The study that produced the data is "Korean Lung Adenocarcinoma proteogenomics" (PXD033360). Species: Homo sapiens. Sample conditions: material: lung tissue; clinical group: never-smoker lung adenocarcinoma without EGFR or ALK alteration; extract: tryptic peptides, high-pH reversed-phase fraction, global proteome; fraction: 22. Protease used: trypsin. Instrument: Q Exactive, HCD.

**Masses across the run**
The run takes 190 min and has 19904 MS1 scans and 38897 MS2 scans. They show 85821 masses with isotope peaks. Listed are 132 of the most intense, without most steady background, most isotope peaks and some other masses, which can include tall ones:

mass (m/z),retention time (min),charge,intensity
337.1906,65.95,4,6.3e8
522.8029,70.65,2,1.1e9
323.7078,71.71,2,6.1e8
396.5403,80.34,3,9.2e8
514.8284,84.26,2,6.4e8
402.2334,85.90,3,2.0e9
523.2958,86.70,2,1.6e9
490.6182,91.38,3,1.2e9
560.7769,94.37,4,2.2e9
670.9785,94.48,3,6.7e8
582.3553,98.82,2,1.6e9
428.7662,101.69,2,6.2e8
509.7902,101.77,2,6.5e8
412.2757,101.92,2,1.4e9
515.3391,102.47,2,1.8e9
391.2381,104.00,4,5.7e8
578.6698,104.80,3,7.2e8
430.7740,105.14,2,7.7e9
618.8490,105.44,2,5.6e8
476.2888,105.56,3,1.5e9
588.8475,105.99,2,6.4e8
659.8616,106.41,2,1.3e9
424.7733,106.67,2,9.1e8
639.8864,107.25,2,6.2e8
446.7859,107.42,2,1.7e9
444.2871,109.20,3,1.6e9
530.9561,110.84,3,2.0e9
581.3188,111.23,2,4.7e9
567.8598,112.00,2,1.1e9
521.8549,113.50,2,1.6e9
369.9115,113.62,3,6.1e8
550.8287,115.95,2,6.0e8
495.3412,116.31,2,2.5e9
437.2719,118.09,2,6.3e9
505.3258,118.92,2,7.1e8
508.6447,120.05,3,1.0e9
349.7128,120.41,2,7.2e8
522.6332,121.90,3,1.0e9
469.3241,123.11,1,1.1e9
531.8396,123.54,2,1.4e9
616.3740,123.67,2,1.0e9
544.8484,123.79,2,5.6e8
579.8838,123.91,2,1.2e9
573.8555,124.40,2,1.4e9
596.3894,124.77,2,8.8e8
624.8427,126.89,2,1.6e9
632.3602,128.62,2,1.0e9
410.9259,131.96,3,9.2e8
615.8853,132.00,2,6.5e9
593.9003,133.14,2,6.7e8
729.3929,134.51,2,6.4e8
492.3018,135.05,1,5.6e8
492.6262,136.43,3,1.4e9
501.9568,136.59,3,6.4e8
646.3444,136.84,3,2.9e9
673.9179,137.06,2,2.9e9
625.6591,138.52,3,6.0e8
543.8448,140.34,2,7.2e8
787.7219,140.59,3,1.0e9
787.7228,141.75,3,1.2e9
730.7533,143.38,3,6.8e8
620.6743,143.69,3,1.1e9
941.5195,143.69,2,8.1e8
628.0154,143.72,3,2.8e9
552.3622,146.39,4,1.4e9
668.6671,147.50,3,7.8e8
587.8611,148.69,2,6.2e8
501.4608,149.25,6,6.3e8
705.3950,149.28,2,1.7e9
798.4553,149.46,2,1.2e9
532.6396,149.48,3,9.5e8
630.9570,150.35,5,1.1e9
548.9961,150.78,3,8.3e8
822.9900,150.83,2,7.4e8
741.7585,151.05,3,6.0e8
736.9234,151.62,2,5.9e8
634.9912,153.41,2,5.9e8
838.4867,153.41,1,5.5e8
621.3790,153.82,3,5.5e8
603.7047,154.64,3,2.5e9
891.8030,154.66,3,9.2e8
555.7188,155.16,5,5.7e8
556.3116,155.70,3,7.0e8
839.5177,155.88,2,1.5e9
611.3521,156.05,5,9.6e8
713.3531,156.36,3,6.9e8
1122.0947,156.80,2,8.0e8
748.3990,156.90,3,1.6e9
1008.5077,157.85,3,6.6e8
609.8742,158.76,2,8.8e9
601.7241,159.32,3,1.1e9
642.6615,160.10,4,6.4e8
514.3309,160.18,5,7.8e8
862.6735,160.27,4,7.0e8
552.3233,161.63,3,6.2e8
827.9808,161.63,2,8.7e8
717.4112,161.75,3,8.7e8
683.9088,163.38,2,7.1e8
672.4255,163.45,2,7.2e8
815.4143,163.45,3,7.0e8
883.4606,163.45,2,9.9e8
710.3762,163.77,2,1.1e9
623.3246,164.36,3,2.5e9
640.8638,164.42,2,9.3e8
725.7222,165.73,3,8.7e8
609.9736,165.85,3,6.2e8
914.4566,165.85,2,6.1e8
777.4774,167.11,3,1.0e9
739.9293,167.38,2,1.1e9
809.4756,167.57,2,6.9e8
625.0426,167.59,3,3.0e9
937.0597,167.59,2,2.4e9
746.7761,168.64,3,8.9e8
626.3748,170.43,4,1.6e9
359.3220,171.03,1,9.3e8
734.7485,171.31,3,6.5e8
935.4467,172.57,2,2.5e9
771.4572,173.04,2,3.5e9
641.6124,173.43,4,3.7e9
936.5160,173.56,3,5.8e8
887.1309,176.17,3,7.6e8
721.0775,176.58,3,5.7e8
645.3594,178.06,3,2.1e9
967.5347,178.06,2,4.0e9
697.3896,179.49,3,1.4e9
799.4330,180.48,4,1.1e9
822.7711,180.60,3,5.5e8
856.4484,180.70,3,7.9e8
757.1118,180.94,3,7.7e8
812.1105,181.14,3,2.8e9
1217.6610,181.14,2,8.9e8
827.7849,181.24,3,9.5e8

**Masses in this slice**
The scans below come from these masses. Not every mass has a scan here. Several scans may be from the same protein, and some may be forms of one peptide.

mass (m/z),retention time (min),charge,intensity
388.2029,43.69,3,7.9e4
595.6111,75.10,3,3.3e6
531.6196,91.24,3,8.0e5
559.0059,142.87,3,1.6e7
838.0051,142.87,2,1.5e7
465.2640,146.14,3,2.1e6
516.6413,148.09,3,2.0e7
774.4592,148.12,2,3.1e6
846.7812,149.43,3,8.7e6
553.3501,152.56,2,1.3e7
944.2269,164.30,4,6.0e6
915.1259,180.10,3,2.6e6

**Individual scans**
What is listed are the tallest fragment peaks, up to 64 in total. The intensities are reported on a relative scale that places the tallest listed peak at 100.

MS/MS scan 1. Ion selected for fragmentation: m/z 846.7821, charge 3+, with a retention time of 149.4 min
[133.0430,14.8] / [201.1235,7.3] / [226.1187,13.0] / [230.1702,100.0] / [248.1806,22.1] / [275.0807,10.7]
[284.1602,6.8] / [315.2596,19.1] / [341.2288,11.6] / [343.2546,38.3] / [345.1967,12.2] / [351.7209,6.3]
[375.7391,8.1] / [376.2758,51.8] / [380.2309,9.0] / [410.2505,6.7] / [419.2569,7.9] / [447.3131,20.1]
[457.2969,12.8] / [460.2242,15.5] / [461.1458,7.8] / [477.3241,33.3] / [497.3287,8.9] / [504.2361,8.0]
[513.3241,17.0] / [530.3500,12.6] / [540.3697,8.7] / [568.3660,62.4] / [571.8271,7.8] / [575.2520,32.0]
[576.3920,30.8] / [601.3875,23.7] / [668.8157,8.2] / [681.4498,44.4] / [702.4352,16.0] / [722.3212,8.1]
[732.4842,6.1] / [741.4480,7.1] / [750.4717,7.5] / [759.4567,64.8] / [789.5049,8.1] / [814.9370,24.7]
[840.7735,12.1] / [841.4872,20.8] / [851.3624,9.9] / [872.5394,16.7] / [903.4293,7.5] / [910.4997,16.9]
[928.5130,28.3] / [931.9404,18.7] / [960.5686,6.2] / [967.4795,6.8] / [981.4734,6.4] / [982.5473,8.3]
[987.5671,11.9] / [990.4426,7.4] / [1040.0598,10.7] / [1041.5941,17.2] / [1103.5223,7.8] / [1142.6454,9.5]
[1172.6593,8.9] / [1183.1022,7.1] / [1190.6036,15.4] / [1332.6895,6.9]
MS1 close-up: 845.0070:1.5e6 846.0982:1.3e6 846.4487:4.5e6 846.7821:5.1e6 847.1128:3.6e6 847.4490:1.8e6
Candidates:
1. [TMT6plex]-DDDFERISELGAGNGGVVTK[TMT6plex] picked at isotope +1 | 0.99
Source protein: Dual specificity mitogen-activated protein kinase kinase 2 (MAP2K2, P36507)
Assignments: 230.1702 whole tag, 345.1967 b_1, 376.2758 y_1, 460.2242 b_2, 477.3241 y_2, 504.2361 b_6²⁺, 575.2520 b_3, 576.3920 y_3, 668.8157 b_9²⁺, 722.3212 b_4, 732.4842 y_5, 789.5049 y_6, 840.7735 precursor-NH3³⁺, 851.3624 b_5, 903.4293 b_15²⁺, 931.9404 b_16²⁺, 960.5686 y_8, 981.4734 b_17²⁺, 990.4426 b_6-NH3, 1103.5223 b_7-NH3

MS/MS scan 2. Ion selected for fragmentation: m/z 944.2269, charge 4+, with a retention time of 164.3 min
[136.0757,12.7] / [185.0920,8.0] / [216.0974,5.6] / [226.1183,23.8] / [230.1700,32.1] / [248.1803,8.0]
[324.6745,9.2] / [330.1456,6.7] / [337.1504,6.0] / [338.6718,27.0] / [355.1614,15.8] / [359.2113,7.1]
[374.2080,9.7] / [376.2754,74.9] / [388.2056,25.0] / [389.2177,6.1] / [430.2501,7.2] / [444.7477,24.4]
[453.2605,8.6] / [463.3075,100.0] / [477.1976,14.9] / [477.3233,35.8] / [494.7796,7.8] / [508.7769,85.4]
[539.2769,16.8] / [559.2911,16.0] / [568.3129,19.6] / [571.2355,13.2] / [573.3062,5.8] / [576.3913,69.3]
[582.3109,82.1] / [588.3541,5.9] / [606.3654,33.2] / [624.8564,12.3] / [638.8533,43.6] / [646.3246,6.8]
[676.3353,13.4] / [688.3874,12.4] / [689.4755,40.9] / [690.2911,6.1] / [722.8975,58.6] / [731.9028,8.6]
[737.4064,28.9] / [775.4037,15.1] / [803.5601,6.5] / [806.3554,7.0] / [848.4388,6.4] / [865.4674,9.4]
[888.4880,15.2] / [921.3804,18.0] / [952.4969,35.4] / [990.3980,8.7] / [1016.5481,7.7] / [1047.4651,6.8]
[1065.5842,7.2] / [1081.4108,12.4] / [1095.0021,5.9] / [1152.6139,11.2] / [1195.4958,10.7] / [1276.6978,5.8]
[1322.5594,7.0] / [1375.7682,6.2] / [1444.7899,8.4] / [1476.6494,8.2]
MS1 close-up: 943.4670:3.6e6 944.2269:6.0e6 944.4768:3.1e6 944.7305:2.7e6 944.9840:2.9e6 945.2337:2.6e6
Candidates:
1. [TMT6plex]-GHDHVLQFLVSIPSYEPQETDSLSQMETK[TMT6plex] | 0.90
Source protein: Periplakin (PPL, O60437)
Assignments: 136.0757 imm. Y, 185.0920 internal PS, 216.0974 internal SQ, 226.1183 b_4³⁺, 230.1700 whole tag, 337.1504 internal EPQ-H2O, 338.6718 b_4²⁺, 355.1614 internal EPQ, 376.2754 y_1, 388.2056 b_5²⁺, 389.2177 internal LQF, 444.7477 b_6²⁺, 477.1976 internal PSYE, 477.3233 y_2, 508.7769 b_7²⁺, 539.2769 b_3, 571.2355 internal PQETD, 573.3062 b_8-H2O²⁺, 582.3109 b_8²⁺, 588.3541 y_3-H2O, 606.3654 y_3, 638.8533 b_9²⁺, 676.3353 b_4, 688.3874 b_10²⁺, 722.8975 b_11-H2O²⁺, 731.9028 b_11²⁺, 737.4064 y_4, 775.4037 b_5, 848.4388 y_5-NH3, 865.4674 y_5, 888.4880 b_6, 952.4969 y_6, 1016.5481 b_7, 1065.5842 y_7, 1152.6139 y_8, 1276.6978 b_9, 1375.7682 b_10, 1444.7899 b_11-H2O

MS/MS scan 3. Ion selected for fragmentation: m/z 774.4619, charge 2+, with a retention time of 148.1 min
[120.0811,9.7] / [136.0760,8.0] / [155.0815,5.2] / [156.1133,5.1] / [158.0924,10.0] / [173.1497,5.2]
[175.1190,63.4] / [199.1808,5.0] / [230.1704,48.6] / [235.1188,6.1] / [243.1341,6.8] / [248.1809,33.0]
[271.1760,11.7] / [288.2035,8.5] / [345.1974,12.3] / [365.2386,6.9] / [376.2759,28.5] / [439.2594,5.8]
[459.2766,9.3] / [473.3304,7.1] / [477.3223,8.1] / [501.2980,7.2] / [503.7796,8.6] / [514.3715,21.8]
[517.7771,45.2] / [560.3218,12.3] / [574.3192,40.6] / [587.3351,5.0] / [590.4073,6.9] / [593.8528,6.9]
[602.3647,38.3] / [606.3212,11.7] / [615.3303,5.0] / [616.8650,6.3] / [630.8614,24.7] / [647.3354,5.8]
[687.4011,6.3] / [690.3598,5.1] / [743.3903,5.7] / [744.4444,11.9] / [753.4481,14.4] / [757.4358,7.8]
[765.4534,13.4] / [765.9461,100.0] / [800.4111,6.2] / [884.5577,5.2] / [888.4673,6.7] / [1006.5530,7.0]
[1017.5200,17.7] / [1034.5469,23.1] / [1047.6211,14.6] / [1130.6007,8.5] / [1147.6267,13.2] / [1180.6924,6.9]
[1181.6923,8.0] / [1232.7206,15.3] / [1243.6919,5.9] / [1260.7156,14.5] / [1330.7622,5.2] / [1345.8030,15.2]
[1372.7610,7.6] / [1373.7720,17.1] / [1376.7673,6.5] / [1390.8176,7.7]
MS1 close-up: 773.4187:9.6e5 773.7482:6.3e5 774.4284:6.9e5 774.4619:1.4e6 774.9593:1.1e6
Candidates:
1. [TMT6plex]-DRYQIELLLR | 0.99
Source protein: Periplakin (PPL, O60437)
Assignments: 136.0760 imm. Y, 158.0924 y_1-NH3, 175.1190 y_1, 230.1704 whole tag, 243.1341 internal IE, 271.1760 y_2-NH3, 288.2035 y_2, 345.1974 b_1, 501.2980 b_2, 514.3715 y_4, 517.7771 b_6²⁺, 574.3192 b_7²⁺, 593.8528 y_9-NH3²⁺, 602.3647 y_9²⁺, 630.8614 b_8²⁺, 647.3354 b_3-NH3, 687.4011 b_9²⁺, 765.4534 precursor-H2O²⁺, 765.9461 precursor-NH3²⁺, 884.5577 y_7, 1006.5530 a_6, 1017.5200 b_6-NH3, 1034.5469 b_6, 1047.6211 y_8, 1130.6007 b_7-NH3, 1147.6267 b_7, 1232.7206 a_8, 1243.6919 b_8-NH3, 1260.7156 b_8

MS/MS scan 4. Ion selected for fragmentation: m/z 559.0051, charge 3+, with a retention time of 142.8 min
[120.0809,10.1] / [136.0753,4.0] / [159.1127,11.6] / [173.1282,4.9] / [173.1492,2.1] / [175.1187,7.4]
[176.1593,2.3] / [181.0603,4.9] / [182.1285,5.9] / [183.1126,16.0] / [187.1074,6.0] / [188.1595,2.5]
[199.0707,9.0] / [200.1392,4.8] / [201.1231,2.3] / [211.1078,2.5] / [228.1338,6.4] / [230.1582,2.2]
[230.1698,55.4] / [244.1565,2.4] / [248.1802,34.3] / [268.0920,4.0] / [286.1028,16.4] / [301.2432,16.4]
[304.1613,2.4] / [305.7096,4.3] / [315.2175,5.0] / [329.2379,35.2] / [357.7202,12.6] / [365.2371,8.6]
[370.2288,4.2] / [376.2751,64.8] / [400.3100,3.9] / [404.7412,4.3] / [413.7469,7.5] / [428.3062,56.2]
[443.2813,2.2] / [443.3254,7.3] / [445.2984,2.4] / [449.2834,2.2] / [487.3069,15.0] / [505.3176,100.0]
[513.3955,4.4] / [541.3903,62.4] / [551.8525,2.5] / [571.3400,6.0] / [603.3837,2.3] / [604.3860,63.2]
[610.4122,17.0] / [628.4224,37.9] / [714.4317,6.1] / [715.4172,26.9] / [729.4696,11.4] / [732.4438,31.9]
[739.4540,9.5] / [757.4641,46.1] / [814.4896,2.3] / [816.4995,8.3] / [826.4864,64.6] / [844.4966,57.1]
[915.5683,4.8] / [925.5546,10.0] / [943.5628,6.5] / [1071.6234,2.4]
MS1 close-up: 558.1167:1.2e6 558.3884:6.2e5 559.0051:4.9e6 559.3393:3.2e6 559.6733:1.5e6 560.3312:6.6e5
Candidates:
1. [TMT6plex]-VVLSESVQVEK[TMT6plex] | 0.99
Source protein: Periplakin (PPL, O60437)
Assignments: 159.1127 internal SV-CO, 173.1282 internal LS-CO, 183.1126 internal LS-H2O, 187.1074 internal SV, 200.1392 internal VQ-CO, 201.1231 internal LS, 228.1338 internal VQ, 230.1698 whole tag, 244.1565 y_2-H2O²⁺, 301.2432 a_1, 329.2379 b_1, 357.7202 y_4-H2O²⁺, 376.2751 y_1, 400.3100 a_2, 428.3062 b_2, 487.3069 y_2-H2O, 505.3176 y_2, 513.3955 a_3, 541.3903 b_3, 604.3860 y_3, 610.4122 b_4-H2O, 628.4224 b_4, 714.4317 y_4-H2O, 715.4172 y_4-NH3, 729.4696 a_5, 732.4438 y_4, 739.4540 b_5-H2O, 757.4641 b_5, 814.4896 y_5-NH3, 816.4995 a_6, 826.4864 b_6-H2O, 844.4966 b_6, 915.5683 a_7, 925.5546 b_7-H2O, 943.5628 b_7, 1071.6234 b_8

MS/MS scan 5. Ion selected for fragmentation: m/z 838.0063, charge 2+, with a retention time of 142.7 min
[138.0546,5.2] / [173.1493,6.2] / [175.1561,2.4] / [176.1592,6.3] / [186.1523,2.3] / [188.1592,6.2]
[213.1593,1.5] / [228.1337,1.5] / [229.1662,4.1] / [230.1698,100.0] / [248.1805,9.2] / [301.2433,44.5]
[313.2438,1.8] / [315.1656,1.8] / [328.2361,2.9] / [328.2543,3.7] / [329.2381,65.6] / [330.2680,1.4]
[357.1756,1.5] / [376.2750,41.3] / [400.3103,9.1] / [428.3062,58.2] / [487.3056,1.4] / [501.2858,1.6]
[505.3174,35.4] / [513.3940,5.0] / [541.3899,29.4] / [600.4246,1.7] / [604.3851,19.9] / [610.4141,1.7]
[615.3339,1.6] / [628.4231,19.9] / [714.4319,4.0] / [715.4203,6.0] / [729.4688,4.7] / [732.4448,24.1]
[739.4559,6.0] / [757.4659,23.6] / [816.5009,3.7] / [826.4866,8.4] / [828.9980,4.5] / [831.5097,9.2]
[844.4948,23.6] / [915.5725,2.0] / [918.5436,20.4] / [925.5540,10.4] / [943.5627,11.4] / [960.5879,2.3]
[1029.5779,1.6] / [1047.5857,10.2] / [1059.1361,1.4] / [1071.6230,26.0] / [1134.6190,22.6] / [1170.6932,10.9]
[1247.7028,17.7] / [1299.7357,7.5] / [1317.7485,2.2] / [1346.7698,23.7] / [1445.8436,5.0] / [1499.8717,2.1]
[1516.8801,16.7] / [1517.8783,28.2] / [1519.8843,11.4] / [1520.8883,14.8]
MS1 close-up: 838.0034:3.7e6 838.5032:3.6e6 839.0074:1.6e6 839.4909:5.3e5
Same neutral mass as scan 4, at another charge and at about the same time. Recurring here: scan 4's b_5, b_6, b_7, b_8, y_1, y_2, y_3 and y_4.
Candidates:
1. [TMT6plex]-VVLSESVQVEK[TMT6plex] | 0.99
Source protein: Periplakin (PPL, O60437)
Assignments: 213.1593 internal VL, 228.1337 internal VQ, 230.1698 whole tag, 301.2433 a_1, 315.1656 internal SVQ, 329.2381 b_1, 357.1756 internal QVE, 376.2750 y_1, 400.3103 a_2, 428.3062 b_2, 487.3056 y_2-H2O, 505.3174 y_2, 513.3940 a_3, 541.3899 b_3, 600.4246 a_4, 604.3851 y_3, 610.4141 b_4-H2O, 628.4231 b_4, 714.4319 y_4-H2O, 715.4203 y_4-NH3, 729.4688 a_5, 732.4448 y_4, 739.4559 b_5-H2O, 757.4659 b_5, 816.5009 a_6, 826.4866 b_6-H2O, 828.9980 precursor-H2O²⁺, 831.5097 y_5, 844.4948 b_6, 915.5725 a_7, 918.5436 y_6, 925.5540 b_7-H2O, 943.5627 b_7, 1029.5779 y_7-H2O, 1047.5857 y_7, 1071.6230 b_8, 1134.6190 y_8, 1170.6932 b_9, 1247.7028 y_9, 1299.7357 b_10, 1346.7698 y_10

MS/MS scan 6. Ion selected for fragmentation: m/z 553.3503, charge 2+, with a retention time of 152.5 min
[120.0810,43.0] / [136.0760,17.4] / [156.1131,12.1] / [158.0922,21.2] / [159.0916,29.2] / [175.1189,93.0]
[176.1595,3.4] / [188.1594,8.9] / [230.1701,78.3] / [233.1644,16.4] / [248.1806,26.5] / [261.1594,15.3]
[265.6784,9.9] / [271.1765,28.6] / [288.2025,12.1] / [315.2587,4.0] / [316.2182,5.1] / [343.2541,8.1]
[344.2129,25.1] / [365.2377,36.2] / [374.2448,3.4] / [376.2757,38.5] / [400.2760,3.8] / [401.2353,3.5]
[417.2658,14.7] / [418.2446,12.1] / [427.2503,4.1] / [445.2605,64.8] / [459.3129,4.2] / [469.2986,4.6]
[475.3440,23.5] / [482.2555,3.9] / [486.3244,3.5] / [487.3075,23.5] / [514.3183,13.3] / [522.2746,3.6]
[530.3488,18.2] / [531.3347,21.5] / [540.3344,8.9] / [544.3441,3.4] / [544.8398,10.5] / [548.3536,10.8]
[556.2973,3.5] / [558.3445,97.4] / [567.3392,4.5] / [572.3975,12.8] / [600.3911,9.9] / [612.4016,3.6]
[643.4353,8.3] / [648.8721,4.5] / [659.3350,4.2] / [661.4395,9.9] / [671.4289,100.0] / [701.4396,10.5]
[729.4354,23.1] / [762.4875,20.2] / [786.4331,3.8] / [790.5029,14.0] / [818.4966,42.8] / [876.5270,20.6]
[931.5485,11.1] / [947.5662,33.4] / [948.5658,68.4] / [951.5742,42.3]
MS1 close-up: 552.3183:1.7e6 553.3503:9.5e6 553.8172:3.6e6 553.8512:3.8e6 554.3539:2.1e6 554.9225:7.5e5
Candidates:
1. [TMT6plex]-NTILFLR | 0.50
2. [TMT6plex]-NTLIFIR | 0.50
Leucine and isoleucine cannot be told apart here.
Source protein: Protein FAM91A1 (FAM91A1, Q658Y4) (or a close relative)
Assignments (first sequence): 120.0810 imm. F, 158.0922 y_1-NH3, 175.1189 y_1, 230.1701 whole tag, 233.1644 internal LF-CO, 261.1594 internal LF, 271.1765 y_2-NH3, 288.2025 y_2, 316.2182 a_1, 344.2129 b_1, 374.2448 internal ILF, 417.2658 a_2, 418.2446 y_3-NH3, 427.2503 b_2-H2O, 445.2605 b_2, 530.3488 a_3, 540.3344 b_3-H2O, 544.3441 precursor-H2O²⁺, 544.8398 precursor-NH3²⁺, 548.3536 y_4, 558.3445 b_3, 643.4353 a_4, 661.4395 y_5, 671.4289 b_4, 762.4875 y_6, 790.5029 a_5, 818.4966 b_5

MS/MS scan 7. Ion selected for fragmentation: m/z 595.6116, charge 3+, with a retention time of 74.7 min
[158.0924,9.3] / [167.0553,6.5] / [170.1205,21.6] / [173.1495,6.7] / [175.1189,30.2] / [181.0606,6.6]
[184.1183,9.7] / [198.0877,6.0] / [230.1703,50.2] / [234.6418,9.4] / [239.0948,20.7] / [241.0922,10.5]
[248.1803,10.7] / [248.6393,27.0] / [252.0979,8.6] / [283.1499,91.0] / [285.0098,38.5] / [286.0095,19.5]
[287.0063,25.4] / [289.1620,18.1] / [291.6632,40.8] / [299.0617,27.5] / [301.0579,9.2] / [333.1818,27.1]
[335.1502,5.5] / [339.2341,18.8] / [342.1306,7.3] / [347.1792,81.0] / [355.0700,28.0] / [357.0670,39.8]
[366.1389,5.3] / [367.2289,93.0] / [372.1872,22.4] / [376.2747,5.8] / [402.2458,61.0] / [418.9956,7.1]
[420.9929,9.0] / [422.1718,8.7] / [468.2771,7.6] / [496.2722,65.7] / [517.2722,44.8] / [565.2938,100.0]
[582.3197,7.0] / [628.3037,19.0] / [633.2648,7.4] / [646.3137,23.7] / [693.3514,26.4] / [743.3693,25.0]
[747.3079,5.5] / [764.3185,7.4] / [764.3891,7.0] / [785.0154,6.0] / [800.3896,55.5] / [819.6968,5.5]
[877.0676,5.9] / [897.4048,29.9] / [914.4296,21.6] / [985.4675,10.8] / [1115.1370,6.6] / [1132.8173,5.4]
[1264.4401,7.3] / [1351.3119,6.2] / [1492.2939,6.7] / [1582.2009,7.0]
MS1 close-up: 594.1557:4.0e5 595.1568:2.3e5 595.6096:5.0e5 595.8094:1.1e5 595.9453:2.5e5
Candidates:
1. [TMT6plex]-HTGGVRHEC[Carbamidomethyl]GEC[Carbamidomethyl]R picked at isotope +1 | 0.25
Source protein: Zinc finger protein 551 (ZNF551, Q7Z340), if the peptide is right
Assignments: 158.0924 y_1-NH3, 175.1189 y_1, 184.1183 b_1²⁺, 230.1703 whole tag, 234.6418 b_2²⁺, 291.6632 b_4²⁺, 335.1502 y_2, 339.2341 a_1, 367.2289 b_1, 468.2771 b_2, 582.3197 b_4

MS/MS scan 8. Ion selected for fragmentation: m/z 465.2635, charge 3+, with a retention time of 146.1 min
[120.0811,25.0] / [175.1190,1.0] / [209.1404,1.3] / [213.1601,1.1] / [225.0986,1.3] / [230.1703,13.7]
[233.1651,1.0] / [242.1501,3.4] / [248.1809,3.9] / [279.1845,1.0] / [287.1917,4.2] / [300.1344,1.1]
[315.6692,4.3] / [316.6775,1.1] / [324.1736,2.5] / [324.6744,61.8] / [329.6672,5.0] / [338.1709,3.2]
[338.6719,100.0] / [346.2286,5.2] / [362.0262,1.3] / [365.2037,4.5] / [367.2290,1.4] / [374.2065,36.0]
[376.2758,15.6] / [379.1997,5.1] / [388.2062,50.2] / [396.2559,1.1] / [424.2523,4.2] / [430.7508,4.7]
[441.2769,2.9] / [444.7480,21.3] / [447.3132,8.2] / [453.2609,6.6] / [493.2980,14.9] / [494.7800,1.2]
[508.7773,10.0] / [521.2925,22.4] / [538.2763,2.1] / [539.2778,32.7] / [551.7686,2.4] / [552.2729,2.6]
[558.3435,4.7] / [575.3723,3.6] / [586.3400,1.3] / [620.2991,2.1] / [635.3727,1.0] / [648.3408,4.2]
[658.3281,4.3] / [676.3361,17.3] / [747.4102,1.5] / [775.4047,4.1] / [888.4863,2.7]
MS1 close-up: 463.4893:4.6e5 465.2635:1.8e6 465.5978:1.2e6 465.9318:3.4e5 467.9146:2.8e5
Relative to scan 2, the neutral mass is about 2380.11 Da lighter. Recurring here: that scan's b_3, b_4, b_4²⁺, b_5, b_5²⁺, b_6, b_6²⁺ and b_7²⁺.
Candidates:
1. [TMT6plex]-GHDHVLQFLV | 0.99
Source protein: Periplakin (PPL, O60437)
Assignments: 120.0811 imm. F, 213.1601 y_2-H2O, 230.1703 whole tag, 242.1501 internal LQ, 287.1917 b_1, 329.6672 b_4-H2O²⁺, 338.6719 b_4²⁺, 379.1997 b_5-H2O²⁺, 388.2062 b_5²⁺, 396.2559 a_2, 424.2523 b_2, 444.7480 b_6²⁺, 508.7773 b_7²⁺, 539.2778 b_3, 648.3408 a_4, 658.3281 b_4-H2O, 676.3361 b_4, 747.4102 a_5, 775.4047 b_5, 888.4863 b_6

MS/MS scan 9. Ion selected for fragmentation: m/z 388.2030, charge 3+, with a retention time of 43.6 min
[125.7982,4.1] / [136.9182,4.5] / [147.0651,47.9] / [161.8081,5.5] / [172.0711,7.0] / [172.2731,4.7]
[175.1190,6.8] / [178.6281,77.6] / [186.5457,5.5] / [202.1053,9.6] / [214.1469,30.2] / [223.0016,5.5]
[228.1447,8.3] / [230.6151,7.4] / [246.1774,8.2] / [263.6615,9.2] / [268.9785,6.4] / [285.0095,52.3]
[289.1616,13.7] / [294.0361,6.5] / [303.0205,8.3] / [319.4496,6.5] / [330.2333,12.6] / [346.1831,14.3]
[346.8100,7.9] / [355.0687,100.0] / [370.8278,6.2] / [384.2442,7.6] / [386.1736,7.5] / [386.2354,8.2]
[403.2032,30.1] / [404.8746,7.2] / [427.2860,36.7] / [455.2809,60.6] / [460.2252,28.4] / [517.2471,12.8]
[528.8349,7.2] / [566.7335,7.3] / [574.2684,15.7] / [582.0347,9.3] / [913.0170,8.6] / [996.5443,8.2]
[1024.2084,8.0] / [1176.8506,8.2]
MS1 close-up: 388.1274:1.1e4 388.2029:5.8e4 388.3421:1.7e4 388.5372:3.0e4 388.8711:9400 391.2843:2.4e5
Candidates:
1. [TMT6plex]-GGWGGGGGGGGR picked at isotope +2 | 0.90
Source protein: Protein FAM98B (FAM98B, Q52LJ0)
Assignments: 175.1190 y_1, 202.1053 y_5²⁺, 230.6151 y_6²⁺, 289.1616 y_3, 346.1831 y_4, 386.1736 y_5-NH3, 403.2032 y_5, 460.2252 y_6, 517.2471 y_7, 574.2684 y_8

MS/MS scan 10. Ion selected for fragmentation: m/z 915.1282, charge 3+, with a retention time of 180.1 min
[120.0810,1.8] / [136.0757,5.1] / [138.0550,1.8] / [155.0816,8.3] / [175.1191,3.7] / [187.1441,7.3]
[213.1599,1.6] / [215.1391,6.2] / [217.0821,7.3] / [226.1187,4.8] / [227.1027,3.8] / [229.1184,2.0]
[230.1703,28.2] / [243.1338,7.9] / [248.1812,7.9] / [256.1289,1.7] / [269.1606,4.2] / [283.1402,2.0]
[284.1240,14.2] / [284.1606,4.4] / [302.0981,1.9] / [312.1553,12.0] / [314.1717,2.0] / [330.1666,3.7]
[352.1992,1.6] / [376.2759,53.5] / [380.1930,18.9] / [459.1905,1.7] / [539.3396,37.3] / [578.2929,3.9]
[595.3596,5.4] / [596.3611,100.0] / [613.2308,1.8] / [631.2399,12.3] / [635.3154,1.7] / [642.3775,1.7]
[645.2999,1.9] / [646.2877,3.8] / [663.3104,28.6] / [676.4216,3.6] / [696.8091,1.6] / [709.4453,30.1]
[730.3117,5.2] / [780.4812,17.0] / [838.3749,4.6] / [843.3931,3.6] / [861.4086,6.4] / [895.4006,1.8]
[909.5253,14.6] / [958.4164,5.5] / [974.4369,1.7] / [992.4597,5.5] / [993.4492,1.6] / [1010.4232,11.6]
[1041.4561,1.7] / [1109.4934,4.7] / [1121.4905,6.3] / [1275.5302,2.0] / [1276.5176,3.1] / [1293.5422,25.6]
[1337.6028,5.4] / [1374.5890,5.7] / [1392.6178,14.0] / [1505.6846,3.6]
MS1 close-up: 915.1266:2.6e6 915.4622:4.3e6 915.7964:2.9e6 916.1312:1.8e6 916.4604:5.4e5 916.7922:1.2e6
Candidates:
1. GPEPGPQPTMEGDVLDTLEALGYK[TMT6plex] | 0.99
Source protein: Protein FAM98B (FAM98B, Q52LJ0)
Assignments: 136.0757 imm. Y, 155.0816 b_2, 187.1441 internal TL-CO, 213.1599 internal VL, 215.1391 internal TL, 217.0821 internal DT, 226.1187 internal PQ, 227.1027 internal PE, 229.1184 internal LD, 230.1703 whole tag, 243.1338 internal LE, 256.1289 a_3, 283.1402 internal GPQ, 284.1240 b_3, 302.0981 internal EGD, 312.1553 internal LDT-H2O, 314.1717 internal LEA, 330.1666 internal LDT, 376.2759 y_1, 380.1930 internal PGPQ, 459.1905 internal PTME, 539.3396 y_2, 578.2929 internal PGPQPT, 596.3611 y_3, 631.2399 internal PTMEGD, 635.3154 a_7, 645.2999 b_7-H2O, 646.2877 b_7-NH3, 663.3104 b_7, 709.4453 y_4, 780.4812 y_5, 843.3931 b_9-H2O, 861.4086 b_9, 909.5253 y_6, 974.4369 b_10-H2O, 992.4597 b_10, 1121.4905 b_11, 1275.5302 b_13-H2O, 1276.5176 b_13-NH3, 1293.5422 b_13, 1374.5890 b_14-H2O, 1392.6178 b_14, 1505.6846 b_15

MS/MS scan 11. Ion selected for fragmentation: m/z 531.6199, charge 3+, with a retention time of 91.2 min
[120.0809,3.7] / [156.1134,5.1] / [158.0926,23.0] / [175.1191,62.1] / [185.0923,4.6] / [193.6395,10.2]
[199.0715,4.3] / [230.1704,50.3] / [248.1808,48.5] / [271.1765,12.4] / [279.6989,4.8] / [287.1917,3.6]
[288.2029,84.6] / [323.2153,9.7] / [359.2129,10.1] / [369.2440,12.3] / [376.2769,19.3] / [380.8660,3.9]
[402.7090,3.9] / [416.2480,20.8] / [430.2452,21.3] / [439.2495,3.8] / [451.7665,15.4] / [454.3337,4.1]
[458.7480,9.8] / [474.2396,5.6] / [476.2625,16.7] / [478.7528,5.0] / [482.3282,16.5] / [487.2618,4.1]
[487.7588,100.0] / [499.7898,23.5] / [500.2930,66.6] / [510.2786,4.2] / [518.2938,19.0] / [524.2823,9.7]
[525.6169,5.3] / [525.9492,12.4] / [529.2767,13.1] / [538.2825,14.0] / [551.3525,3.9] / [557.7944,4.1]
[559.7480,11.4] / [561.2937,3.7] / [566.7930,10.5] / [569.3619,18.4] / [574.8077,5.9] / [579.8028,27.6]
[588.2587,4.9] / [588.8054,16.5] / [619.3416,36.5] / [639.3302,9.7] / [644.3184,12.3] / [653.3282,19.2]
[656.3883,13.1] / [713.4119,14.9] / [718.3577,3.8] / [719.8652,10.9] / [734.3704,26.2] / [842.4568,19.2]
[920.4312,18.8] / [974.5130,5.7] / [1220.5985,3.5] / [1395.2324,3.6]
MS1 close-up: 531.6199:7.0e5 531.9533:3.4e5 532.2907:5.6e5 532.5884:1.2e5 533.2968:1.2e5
Candidates:
1. [TMT6plex]-RLSSGEDTTELR | 0.99
Source protein: RNA-binding protein 27 (RBM27, Q9P2N5)
Assignments: 158.0926 y_1-NH3, 175.1191 y_1, 193.6395 b_1²⁺, 230.1704 whole tag, 271.1765 y_2-NH3, 288.2029 y_2, 430.2452 b_6²⁺, 478.7528 b_7-H2O²⁺, 482.3282 b_2-NH3, 487.7588 b_7²⁺, 518.2938 y_4, 525.6169 precursor-H2O³⁺, 525.9492 precursor-NH3³⁺, 529.2767 b_8-H2O²⁺, 538.2825 b_8²⁺, 569.3619 b_3-NH3, 579.8028 b_9-H2O²⁺, 588.8054 b_9²⁺, 619.3416 y_5, 644.3184 b_10-H2O²⁺, 653.3282 b_10²⁺, 656.3883 b_4-NH3, 713.4119 b_5-NH3, 734.3704 y_6, 842.4568 b_6-NH3, 920.4312 y_8, 974.5130 b_7

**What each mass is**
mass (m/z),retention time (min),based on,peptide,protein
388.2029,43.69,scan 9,[TMT6plex]-GGWGGGGGGGGR picked at isotope +2,FAM98B
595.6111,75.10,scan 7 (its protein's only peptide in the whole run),[TMT6plex]-HTGGVRHEC[Carbamidomethyl]GEC[Carbamidomethyl]R picked at isotope +1 (only a guess),"ZNF551, if the peptide is right (rests on one peptide)"
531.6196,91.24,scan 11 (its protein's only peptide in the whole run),[TMT6plex]-RLSSGEDTTELR,RBM27 (rests on one peptide)
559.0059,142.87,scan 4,[TMT6plex]-VVLSESVQVEK[TMT6plex],PPL
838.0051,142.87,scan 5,[TMT6plex]-VVLSESVQVEK[TMT6plex],PPL
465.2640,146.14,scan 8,[TMT6plex]-GHDHVLQFLV,PPL
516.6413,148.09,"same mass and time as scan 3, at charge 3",[TMT6plex]-DRYQIELLLR,PPL
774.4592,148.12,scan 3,[TMT6plex]-DRYQIELLLR,PPL
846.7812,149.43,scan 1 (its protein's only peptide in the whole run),[TMT6plex]-DDDFERISELGAGNGGVVTK[TMT6plex] picked at isotope +1,MAP2K2 (rests on one peptide)
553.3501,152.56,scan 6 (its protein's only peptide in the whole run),[TMT6plex]-NTILFLR (I or L uncertain),FAM91A1 (or a close relative) (rests on one peptide)
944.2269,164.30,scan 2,[TMT6plex]-GHDHVLQFLVSIPSYEPQETDSLSQMETK[TMT6plex],PPL
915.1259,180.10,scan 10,GPEPGPQPTMEGDVLDTLEALGYK[TMT6plex],FAM98B

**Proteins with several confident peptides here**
- Scans 2, 3, 4, 5 and 8: 4 peptides of Periplakin (PPL, O60437). These scans cover residues 353-362, 738-766 and 1499-1509 of its 1756 residues.
- Scans 9 and 10: 2 peptides of Protein FAM98B (FAM98B, Q52LJ0). These scans cover residues 3-26 and 336-347 of its 433 residues.